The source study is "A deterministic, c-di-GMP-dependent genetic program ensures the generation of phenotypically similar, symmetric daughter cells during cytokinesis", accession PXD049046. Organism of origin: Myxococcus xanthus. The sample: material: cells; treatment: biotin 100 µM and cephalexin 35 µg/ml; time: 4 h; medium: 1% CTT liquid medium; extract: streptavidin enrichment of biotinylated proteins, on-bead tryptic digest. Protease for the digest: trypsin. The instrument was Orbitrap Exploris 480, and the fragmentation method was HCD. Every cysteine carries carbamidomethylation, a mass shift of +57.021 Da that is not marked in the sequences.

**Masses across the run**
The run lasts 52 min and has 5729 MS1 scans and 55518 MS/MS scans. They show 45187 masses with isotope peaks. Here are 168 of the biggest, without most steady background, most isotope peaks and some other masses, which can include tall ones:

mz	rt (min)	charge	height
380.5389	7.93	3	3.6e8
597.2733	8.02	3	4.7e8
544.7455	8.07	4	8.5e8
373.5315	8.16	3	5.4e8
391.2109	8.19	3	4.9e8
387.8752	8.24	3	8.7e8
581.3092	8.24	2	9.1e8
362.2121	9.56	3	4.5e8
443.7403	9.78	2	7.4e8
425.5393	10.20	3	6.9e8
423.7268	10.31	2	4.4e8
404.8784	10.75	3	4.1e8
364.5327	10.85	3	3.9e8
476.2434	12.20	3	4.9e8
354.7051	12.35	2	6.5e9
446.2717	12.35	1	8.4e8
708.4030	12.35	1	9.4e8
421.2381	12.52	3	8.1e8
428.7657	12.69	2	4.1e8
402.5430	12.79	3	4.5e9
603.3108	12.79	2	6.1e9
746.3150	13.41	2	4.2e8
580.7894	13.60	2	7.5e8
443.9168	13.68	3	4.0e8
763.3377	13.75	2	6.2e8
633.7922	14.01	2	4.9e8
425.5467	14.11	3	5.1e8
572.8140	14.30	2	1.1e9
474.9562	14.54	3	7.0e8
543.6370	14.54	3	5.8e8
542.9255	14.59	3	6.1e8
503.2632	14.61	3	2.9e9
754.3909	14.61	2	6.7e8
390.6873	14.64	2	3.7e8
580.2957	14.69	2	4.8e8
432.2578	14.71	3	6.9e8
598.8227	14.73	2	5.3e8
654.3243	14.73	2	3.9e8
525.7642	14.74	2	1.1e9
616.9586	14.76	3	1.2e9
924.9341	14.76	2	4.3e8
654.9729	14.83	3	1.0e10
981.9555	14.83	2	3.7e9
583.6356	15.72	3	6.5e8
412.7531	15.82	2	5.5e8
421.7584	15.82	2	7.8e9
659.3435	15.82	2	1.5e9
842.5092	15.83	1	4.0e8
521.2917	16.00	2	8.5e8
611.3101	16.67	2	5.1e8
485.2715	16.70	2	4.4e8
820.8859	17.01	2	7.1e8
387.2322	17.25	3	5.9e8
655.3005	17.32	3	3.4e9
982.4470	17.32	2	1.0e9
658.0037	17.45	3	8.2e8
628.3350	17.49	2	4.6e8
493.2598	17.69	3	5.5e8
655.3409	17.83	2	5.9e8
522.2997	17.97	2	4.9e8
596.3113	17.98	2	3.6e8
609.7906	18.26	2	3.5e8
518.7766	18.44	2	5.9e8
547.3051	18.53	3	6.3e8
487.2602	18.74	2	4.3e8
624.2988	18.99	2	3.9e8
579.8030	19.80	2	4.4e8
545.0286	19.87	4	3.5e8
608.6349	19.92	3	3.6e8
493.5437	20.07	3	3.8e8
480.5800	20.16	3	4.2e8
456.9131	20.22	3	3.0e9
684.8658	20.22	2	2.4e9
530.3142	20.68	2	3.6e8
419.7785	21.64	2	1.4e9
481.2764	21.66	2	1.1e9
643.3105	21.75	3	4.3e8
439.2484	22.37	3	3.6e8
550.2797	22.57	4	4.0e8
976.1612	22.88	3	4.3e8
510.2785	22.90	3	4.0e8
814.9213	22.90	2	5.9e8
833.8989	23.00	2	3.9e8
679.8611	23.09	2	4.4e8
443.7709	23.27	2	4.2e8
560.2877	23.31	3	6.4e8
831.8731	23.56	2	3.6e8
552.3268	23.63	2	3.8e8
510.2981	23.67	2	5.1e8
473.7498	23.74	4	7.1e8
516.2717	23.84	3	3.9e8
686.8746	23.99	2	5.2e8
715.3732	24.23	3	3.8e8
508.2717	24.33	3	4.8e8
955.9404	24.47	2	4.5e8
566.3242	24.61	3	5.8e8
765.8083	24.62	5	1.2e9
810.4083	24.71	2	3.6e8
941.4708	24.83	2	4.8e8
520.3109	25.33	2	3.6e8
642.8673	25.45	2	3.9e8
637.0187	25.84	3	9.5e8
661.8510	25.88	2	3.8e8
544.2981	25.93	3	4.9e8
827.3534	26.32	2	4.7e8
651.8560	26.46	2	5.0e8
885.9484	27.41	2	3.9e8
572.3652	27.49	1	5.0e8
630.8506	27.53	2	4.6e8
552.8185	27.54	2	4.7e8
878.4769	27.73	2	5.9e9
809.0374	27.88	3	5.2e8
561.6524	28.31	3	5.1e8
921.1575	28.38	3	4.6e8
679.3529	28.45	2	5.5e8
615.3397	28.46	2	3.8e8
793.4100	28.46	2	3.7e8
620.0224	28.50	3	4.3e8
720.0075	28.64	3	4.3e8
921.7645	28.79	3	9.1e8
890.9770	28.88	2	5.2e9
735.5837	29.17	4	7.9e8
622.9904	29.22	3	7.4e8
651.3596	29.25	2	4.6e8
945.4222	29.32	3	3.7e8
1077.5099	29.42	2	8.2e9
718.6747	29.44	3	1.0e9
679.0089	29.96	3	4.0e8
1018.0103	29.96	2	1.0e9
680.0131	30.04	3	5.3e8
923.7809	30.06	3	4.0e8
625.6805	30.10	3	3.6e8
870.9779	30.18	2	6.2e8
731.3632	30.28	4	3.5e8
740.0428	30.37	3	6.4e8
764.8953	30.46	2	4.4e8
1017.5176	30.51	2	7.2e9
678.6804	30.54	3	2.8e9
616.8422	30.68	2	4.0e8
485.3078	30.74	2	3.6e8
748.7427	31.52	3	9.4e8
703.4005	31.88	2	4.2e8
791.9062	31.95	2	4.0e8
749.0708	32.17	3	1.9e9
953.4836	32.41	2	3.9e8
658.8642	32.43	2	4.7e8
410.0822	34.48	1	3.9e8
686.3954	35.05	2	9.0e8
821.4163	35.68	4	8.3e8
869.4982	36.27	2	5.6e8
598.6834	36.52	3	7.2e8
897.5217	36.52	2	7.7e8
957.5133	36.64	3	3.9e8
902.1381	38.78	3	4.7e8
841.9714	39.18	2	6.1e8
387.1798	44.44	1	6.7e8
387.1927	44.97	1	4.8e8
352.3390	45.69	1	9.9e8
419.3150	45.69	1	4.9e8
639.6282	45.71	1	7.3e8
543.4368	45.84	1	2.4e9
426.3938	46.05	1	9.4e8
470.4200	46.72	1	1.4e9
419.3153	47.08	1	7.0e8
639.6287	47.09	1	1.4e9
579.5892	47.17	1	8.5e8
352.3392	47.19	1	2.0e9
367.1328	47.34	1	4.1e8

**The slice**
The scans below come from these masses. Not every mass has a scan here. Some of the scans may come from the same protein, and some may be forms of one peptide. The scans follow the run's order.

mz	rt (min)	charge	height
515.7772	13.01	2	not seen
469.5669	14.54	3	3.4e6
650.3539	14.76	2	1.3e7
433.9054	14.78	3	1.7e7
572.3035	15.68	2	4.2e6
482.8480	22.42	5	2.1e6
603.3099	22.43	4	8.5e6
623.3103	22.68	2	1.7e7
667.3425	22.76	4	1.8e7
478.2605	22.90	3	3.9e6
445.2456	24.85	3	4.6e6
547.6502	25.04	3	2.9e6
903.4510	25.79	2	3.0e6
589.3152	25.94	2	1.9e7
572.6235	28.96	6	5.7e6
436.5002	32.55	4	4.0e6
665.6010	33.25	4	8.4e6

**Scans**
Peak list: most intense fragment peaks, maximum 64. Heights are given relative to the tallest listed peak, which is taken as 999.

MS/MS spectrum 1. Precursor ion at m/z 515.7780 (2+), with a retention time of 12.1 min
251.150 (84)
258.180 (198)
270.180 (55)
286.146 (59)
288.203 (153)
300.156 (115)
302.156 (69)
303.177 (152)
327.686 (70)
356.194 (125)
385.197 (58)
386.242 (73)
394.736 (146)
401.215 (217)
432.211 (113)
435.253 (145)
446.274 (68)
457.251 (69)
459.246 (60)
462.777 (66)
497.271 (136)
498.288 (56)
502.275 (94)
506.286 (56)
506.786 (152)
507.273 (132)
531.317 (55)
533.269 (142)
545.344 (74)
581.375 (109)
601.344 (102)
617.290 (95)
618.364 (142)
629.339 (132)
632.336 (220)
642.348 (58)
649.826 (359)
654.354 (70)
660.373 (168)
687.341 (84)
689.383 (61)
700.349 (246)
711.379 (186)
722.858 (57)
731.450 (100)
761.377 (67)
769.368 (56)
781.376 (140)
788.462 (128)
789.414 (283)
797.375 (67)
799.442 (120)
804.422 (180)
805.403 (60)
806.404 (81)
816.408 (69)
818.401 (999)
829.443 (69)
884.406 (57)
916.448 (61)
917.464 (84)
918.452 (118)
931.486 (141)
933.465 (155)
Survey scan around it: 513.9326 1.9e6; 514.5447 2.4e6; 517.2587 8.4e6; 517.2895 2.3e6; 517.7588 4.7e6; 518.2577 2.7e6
Peak identities: 818.401 is y7 | 632.336 is y5 | 303.177 is y2 | 533.269 is y4 | 931.486 is y8 | 507.273 is prec-NH3++ | 300.156 is int LGE | 761.377 is y6 | 498.288 is b5 | 270.180 is b3
First choice: VLGEVTEQR (confidence 99%)

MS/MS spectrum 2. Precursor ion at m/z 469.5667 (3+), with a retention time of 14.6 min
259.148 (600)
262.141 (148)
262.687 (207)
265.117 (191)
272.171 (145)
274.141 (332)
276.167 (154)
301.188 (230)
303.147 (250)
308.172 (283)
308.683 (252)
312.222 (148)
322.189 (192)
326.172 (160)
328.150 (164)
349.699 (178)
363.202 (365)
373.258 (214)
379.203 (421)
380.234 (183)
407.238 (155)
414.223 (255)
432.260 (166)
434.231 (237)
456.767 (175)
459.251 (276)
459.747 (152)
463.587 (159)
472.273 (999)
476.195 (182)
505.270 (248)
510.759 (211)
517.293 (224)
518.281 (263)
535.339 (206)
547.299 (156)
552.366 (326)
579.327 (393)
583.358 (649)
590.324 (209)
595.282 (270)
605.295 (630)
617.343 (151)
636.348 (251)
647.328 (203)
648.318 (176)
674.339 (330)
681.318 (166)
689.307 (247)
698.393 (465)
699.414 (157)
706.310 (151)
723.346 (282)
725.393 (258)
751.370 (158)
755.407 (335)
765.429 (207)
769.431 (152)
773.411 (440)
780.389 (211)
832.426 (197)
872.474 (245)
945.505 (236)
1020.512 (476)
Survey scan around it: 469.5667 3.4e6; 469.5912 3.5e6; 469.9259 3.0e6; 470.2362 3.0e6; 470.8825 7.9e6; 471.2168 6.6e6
Peak identities: 605.295 is y5 | 379.203 is y3 | 303.147 is y5++ | 689.307 is b7 | 832.426 is y8 | 476.195 is b4
First choice: SHHNVGGLPETMK (confidence 90%)

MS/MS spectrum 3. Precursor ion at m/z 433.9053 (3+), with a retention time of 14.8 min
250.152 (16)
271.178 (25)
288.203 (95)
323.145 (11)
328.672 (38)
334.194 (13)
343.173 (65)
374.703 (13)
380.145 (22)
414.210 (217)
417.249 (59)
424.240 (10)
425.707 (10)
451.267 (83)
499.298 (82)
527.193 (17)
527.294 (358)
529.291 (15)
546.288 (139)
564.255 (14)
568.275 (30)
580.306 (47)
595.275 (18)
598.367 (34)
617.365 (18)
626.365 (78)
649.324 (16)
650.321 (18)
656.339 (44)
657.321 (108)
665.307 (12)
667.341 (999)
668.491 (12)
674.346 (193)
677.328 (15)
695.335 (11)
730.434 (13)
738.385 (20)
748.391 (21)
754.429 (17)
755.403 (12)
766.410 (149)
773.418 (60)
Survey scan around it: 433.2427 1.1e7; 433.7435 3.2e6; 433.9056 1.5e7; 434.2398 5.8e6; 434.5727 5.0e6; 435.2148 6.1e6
Peak identities: 527.294 is b5 | 414.210 is b4 | 674.346 is y5 | 546.288 is y4 | 657.321 is y5-NH3 | 288.203 is y2 | 499.298 is a5 | 626.365 is b6 | 343.173 is b3 | 773.418 is y6 | 417.249 is y3 | 656.339 is y5-H2O | 328.672 is y5-H2O++ | 598.367 is a6 | 271.178 is y2-NH3 | 754.429 is b7 | 755.403 is y6-H2O
First choice: RADAIVQEEIR (confidence 99%)
Probably mixed in: VVSEYLR [z=2] - 451.267 is y3 | 580.306 is y4 | 667.341 is y5 | 766.410 is y6

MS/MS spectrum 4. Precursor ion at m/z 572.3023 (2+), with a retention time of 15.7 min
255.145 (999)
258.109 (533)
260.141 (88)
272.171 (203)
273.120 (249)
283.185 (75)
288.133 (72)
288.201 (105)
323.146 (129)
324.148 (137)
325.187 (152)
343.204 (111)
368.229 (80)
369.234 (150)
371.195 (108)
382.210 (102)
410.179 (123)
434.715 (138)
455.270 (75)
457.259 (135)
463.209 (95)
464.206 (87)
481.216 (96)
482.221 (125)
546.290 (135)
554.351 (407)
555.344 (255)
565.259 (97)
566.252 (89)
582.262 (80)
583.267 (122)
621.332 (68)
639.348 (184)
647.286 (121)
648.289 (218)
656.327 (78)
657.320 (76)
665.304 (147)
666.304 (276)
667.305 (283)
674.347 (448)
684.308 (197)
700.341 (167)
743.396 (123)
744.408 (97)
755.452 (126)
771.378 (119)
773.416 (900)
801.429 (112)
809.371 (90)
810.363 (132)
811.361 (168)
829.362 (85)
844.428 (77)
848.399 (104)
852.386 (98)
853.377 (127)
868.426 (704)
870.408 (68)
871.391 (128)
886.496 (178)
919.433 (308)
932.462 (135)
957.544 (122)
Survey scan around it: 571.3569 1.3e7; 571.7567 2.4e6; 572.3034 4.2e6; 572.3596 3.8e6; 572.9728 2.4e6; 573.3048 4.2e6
Relative to scan 3, the neutral mass is about 156.10 Da lighter. The peaks in common include that scan's y2, y4, y5 and y6. Moved by the same mass: that scan's b4 to 258.109 (b3 here), b5 to 371.195 (b4 here).
Peak identities: 773.416 is y6 | 258.109 is b3 | 674.347 is y5 | 886.496 is y7 | 546.290 is y4 | 957.544 is y8 | 371.195 is b4 | 288.201 is y2 | 656.327 is y5-H2O | 657.320 is y5-NH3
First choice: ADAIVQEEIR (confidence 99%)

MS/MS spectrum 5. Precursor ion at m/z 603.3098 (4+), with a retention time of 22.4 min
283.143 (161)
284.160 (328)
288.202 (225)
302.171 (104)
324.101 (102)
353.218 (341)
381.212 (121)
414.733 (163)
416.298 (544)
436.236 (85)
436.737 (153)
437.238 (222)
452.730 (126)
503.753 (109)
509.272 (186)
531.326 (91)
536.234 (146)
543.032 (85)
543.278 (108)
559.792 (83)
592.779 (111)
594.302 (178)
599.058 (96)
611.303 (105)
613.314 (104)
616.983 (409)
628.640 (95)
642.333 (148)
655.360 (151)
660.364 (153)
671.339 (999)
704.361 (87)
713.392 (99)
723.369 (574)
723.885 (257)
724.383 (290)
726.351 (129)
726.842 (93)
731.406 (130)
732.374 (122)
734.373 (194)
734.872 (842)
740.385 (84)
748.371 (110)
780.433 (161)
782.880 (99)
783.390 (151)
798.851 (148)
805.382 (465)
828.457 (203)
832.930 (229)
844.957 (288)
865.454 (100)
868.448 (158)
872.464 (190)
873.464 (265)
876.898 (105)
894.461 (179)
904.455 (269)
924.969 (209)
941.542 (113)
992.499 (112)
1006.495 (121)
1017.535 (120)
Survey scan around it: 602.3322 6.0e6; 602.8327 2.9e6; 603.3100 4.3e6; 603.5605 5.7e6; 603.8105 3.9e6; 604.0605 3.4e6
Peak identities: 671.339 is y16+++ | 723.369 is y18+++ | 416.298 is y3 | 616.983 is y15+++ | 724.383 is y12++ isotope | 844.957 is y14++ | 723.885 is y12++ | 437.238 is y11+++ | 924.969 is y15++ | 828.457 is y7 | 414.733 is y7++ | 780.433 is y13++ | 660.364 is y5 | 655.360 is y11++ | 731.406 is y6 | 726.351 is b12-H2O++ | 381.212 is b4-H2O | 1006.495 is y16++ | 941.542 is y8 | 324.101 is int YC | 713.392 is y6-H2O | 782.880 is b13-H2O++ | 599.058 is prec-NH3++++ | 726.842 is b12-NH3++ | 531.326 is y4 | 704.361 is y17+++
First choice: ELGVYCEIHRPDLPAEDIRK (confidence 99%)
Probably mixed in: STLVGHDTFTK [z=2] - 302.171 is b3 | 611.303 is y5 | 805.382 is y7 | 904.455 is y8 | 1017.535 is y9

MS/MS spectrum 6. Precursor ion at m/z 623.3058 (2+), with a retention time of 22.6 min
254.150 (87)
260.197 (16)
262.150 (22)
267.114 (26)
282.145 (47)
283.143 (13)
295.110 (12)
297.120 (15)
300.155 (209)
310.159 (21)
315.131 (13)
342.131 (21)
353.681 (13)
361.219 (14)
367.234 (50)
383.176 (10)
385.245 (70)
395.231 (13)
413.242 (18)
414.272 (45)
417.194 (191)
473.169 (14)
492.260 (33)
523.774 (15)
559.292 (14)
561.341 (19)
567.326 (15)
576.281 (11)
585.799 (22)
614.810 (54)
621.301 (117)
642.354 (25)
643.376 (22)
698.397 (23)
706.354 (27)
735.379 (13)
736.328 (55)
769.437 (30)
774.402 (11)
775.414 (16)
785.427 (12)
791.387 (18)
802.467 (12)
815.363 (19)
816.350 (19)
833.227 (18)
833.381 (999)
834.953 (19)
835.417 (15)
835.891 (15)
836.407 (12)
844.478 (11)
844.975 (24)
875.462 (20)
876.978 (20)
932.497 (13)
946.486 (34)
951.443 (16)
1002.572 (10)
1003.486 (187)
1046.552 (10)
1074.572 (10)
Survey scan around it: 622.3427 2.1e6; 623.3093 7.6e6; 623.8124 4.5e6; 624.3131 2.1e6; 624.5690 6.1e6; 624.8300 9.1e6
Peak identities: 833.381 is y7 | 300.155 is b3 | 417.194 is y7++ | 1003.486 is y9 | 621.301 is y5 | 385.245 is a4 | 736.328 is y6 | 282.145 is b3-H2O | 492.260 is y4 | 262.150 is y2 | 342.131 is int PDE | 815.363 is y7-H2O | 816.350 is y7-NH3 | 413.242 is b4 | 361.219 is y3 | 473.169 is int PDEM | 395.231 is b4-H2O
First choice: ELGLPDEMVSR (confidence 90%)

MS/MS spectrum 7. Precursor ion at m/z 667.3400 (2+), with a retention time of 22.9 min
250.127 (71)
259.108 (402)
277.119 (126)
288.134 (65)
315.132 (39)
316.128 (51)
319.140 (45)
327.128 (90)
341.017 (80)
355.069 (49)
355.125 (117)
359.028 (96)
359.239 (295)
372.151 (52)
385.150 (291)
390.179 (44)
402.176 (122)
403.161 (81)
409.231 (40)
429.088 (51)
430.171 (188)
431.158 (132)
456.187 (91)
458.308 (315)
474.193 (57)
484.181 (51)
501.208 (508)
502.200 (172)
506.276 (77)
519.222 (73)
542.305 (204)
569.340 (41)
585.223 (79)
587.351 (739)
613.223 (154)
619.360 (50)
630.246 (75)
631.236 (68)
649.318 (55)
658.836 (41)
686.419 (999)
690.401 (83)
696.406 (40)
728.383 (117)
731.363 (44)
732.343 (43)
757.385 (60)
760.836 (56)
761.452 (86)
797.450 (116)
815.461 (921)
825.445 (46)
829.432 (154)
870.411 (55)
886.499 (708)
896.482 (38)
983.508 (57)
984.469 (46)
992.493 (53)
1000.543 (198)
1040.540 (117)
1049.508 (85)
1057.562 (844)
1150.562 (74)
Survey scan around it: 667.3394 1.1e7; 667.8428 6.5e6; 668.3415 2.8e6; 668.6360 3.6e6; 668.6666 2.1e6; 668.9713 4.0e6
Peak identities: 686.419 is y6 | 815.461 is y7 | 1057.562 is y10 | 587.351 is y5 | 886.499 is y8 | 501.208 is b5-H2O | 259.108 is b2-H2O | 458.308 is y4 | 359.239 is y3 | 1000.543 is y9 | 430.171 is b4-H2O | 431.158 is b4-NH3 | 277.119 is b2 | 1040.540 is y10-NH3 | 797.450 is y7-H2O | 630.246 is b6-H2O | 519.222 is b5 | 631.236 is b6-NH3 | 983.508 is y9-NH3 | 372.151 is int GNAE | 316.128 is b3-H2O | 319.140 is int FGN | 390.179 is int FGNA | 569.340 is y5-H2O | 315.132 is int NAE
First choice: EFGNAEVEVLAR (confidence 99%)
Probably mixed in: SGVAHFAAENEQAAIVMTR [z=3] - 506.276 is y4 | 619.360 is y5 | 690.401 is y6 | 870.411 is b9

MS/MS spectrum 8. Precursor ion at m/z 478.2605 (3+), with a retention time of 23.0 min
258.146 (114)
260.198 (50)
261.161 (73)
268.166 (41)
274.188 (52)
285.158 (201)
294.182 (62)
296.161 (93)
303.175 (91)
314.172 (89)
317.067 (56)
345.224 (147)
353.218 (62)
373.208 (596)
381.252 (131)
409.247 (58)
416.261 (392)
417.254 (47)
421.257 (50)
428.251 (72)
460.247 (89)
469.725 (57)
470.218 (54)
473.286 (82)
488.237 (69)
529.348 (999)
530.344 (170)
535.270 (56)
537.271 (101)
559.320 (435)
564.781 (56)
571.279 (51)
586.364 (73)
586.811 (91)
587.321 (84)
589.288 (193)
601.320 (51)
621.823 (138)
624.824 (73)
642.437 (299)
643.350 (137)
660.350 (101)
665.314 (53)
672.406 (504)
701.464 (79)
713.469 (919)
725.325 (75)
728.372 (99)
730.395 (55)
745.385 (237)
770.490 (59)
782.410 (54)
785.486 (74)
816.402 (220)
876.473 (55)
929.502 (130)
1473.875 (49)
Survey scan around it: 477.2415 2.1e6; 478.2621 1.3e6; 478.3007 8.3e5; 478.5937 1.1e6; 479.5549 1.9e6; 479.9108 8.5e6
Peak identities: 373.208 is y3 | 745.385 is y7 | 816.402 is y8 | 589.288 is y5 | 643.350 is y12++ | 929.502 is y9 | 258.146 is y2-H2O | 586.811 is y11++ | 261.161 is b2 | 428.251 is int DKLA | 488.237 is y4 | 470.218 is y4-H2O | 571.279 is y5-H2O
First choice: FLDKLAGVTDPEK (confidence 99%)
Probably mixed in: GNIIVDLGR [z=2] - 285.158 is b3 | 345.224 is y3 | 559.320 is y5 | 672.406 is y6 | 785.486 is y7

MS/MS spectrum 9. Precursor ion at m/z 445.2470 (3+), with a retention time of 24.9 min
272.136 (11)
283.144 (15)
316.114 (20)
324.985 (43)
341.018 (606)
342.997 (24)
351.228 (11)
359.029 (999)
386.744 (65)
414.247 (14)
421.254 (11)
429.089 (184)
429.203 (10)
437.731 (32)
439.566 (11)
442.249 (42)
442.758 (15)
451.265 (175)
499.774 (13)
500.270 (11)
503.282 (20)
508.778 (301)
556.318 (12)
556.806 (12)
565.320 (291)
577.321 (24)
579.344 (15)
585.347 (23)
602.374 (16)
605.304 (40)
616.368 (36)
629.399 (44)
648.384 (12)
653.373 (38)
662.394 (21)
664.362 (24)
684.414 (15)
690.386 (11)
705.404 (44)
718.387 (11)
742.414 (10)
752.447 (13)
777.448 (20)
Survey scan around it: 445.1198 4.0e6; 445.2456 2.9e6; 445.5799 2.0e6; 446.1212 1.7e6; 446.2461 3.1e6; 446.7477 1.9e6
Peak identities: 508.778 is y9++ | 565.320 is y10++ | 451.265 is y8++ | 386.744 is y7++ | 585.347 is y5-NH3 | 316.114 is int DEA | 602.374 is y5 | 684.414 is y6-NH3 | 499.774 is y9-H2O++ | 556.806 is y10-NH3++ | 556.318 is y10-H2O++ | 500.270 is y9-NH3++ | 439.566 is prec-NH3+++ | 351.228 is y6++
First choice: GFIDEAVGTIRR (confidence 99%)

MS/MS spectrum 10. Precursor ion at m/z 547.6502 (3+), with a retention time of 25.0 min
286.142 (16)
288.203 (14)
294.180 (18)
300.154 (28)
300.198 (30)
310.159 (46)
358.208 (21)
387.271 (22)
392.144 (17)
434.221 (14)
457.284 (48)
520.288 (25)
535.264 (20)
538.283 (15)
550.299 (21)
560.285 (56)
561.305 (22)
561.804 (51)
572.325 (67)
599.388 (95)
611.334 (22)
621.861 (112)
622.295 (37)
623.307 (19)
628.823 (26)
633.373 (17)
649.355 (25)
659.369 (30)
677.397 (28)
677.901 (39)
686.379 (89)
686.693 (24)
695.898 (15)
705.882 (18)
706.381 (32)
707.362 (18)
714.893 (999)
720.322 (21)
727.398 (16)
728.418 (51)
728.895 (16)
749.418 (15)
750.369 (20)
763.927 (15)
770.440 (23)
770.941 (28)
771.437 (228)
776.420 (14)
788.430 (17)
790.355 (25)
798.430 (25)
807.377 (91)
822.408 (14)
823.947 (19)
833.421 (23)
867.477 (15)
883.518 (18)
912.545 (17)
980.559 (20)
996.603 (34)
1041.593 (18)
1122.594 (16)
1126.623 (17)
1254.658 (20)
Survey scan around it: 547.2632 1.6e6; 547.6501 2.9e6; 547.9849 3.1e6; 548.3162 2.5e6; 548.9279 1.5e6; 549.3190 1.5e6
Peak identities: 714.893 is y12++ | 771.437 is y13++ | 621.861 is y10++ | 686.379 is y11++ | 572.325 is y9++ | 457.284 is y7++ | 706.381 is y12-NH3++ | 300.154 is int LGE | 387.271 is y3 | 1254.658 is b11 | 705.882 is y12-H2O++ | 1126.623 is y9-NH3 | 286.142 is int GEV
First choice: VLGEVTEQRLELVR (confidence 99%)

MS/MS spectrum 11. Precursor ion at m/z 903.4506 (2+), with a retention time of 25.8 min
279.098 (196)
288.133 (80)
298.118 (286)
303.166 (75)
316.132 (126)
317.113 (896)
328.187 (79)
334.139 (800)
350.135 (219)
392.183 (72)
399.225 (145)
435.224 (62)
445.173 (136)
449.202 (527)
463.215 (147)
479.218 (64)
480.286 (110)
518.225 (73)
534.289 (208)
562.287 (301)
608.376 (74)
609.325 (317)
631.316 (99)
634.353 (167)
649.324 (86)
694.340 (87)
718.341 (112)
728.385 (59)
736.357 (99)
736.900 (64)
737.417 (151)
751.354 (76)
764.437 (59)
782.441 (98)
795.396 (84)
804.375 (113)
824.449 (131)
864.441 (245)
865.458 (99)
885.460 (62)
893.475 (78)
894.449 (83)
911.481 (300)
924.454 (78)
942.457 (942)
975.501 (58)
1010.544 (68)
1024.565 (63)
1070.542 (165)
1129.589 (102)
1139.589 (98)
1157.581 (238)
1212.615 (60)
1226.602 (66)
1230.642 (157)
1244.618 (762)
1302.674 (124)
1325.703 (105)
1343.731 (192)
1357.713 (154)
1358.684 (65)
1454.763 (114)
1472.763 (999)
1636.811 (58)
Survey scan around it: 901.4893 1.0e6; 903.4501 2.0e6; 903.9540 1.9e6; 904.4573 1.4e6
Peak identities: 1472.763 is b14 | 942.457 is y8 | 334.139 is y2 | 1244.618 is y11 | 449.202 is b4 | 609.325 is int PPATIE | 562.287 is b5 | 864.441 is b8 | 1157.581 is y10 | 350.135 is int AYD | 534.289 is a5 | 279.098 is int YD | 1343.731 is b13 | 1070.542 is y9 | 1230.642 is b12 | 1357.713 is y12 | 463.215 is int AYDI | 445.173 is y3-H2O | 316.132 is y2-H2O | 1454.763 is b14-H2O | 718.341 is b7-H2O | 1325.703 is b13-H2O | 1129.589 is b11 | 736.357 is b7 | 631.316 is b6-H2O | 1139.589 is y10-H2O | 649.324 is b6 | 894.449 is prec-H2O++ | 924.454 is y8-H2O | 303.166 is int SSK | 392.183 is int YDI | 1226.602 is y11-H2O | 736.900 is b14++ | 1212.615 is b12-H2O | 728.385 is b14-NH3++
First choice: VAYDISSKPPATIEWE (confidence 99%)

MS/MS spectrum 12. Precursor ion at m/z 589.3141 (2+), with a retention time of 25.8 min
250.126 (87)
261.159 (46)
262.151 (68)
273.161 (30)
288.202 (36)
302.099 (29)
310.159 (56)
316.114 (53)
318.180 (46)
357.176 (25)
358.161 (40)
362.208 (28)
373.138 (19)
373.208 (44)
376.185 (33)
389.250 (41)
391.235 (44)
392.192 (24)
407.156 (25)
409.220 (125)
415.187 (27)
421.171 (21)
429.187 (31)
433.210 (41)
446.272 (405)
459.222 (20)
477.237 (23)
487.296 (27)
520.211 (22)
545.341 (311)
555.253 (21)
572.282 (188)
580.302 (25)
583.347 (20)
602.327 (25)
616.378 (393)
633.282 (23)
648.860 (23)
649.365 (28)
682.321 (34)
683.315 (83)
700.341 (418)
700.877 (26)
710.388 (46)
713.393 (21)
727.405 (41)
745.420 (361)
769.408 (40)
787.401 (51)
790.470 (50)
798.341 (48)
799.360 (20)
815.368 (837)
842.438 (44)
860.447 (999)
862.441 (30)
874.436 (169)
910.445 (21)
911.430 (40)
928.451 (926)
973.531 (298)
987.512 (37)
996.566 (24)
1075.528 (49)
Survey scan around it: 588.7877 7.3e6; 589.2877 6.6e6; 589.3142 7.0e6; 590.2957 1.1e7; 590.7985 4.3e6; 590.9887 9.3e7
Peak identities: 860.447 is y8 | 446.272 is y4 | 616.378 is y6 | 745.420 is y7 | 545.341 is y5 | 973.531 is y9 | 316.114 is int DEA | 261.159 is int FI | 318.180 is b3 | 842.438 is y8-H2O | 389.250 is y3 | 727.405 is y7-H2O | 433.210 is b4 | 358.161 is int IDE | 288.202 is y2 | 376.185 is int FID | 357.176 is int EAVG | 633.282 is b6
First choice: GFIDEAVGTIR (confidence 99%)
Probably mixed in: TFIDQYFSR [z=2] - 262.151 is y2 | 362.208 is b3 | 409.220 is y3 | 477.237 is b4 | 572.282 is y4 | 700.341 is y5 | 815.368 is y6 | 928.451 is y7

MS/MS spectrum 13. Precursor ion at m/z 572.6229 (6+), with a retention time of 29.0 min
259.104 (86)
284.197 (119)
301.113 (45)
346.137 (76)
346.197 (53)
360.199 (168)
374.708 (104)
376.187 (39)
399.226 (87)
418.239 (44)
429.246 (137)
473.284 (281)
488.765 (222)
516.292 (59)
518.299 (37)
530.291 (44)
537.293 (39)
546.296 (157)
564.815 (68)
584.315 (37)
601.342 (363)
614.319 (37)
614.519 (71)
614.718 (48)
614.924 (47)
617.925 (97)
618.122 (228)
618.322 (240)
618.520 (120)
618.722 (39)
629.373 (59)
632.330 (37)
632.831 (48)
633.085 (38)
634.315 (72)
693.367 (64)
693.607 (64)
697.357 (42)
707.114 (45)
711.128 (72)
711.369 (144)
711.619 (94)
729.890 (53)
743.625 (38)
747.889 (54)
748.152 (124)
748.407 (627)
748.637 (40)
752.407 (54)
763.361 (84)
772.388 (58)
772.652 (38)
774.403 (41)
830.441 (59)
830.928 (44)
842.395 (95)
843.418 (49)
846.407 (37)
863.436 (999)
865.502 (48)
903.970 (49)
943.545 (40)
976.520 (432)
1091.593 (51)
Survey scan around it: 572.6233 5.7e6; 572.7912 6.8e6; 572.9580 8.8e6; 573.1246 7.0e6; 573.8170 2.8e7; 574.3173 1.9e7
Peak identities: 748.407 is y7-H2O | 976.520 is y9-H2O | 488.765 is y9-H2O++ | 546.296 is y10++ | 429.246 is y4 | 374.708 is y7-H2O++ | 259.104 is b3 | 346.137 is b4 | 830.441 is y15++ | 1091.593 is y10 | 903.970 is y16++ | 865.502 is y8 | 530.291 is y5 | 697.357 is y18+++ | 537.293 is y10-H2O++
First choice: SGNSPFAATAHATKPWFGVQFHPEVVHTPQGK (confidence 90%)

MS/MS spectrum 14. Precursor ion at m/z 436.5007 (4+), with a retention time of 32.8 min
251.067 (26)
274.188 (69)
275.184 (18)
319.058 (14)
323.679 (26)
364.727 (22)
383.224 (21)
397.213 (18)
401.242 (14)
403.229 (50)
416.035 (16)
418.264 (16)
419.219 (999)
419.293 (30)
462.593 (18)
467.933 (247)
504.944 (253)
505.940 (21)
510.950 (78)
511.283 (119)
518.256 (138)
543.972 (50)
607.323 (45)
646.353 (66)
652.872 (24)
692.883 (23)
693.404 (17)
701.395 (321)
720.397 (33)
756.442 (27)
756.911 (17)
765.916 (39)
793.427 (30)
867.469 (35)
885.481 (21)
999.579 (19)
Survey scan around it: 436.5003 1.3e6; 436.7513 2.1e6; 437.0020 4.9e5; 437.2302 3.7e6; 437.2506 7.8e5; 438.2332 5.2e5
Peak identities: 701.395 is y11++ | 467.933 is y11+++ | 518.256 is y4 | 511.283 is y12+++ isotope | 510.950 is y12+++ | 274.188 is y2 | 646.353 is y5 | 403.229 is y3 | 543.972 is y13+++ | 765.916 is y12++ | 793.427 is y6 | 756.442 is int PLRELF | 323.679 is y5++ | 652.872 is y10++ | 692.883 is y11-NH3++ | 397.213 is y6++ | 756.911 is y12-H2O++
First choice: LVEPLRELFKDEVR (confidence 99%)

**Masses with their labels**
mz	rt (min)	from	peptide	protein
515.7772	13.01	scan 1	VLGEVTEQR	guaA
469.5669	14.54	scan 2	SHHNVGGLPETMK	guaA
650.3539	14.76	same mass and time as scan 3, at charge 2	RADAIVQEEIR	guaA
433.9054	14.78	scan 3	RADAIVQEEIR	guaA
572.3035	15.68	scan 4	ADAIVQEEIR	guaA
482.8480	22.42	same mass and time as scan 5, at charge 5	ELGVYCEIHRPDLPAEDIRK	guaA
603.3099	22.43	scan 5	ELGVYCEIHRPDLPAEDIRK	guaA
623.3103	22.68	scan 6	ELGLPDEMVSR	guaA
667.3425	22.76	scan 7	EFGNAEVEVLAR	guaA
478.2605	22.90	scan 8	FLDKLAGVTDPEK	guaA
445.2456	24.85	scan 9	GFIDEAVGTIRR	guaA
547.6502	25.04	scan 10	VLGEVTEQRLELVR	guaA
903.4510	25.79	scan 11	VAYDISSKPPATIEWE	guaA
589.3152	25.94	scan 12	GFIDEAVGTIR	guaA
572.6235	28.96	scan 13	SGNSPFAATAHATKPWFGVQFHPEVVHTPQGK	guaA
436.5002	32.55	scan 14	LVEPLRELFKDEVR	guaA
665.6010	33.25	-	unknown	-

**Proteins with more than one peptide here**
- Scans 1, 2, 3, 4, 5, 6, 7, 8, 9, 10, 11, 12, 13 and 14: 14 peptides of GMP synthase [glutamine-hydrolyzing] (guaA, Q1D5W6). These scans cover residues 27-46, 105-116, 152-183, 204-215, 287-299, 349-361, 364-377, 382-392, 404-428 and 502-517 of its 517 residues.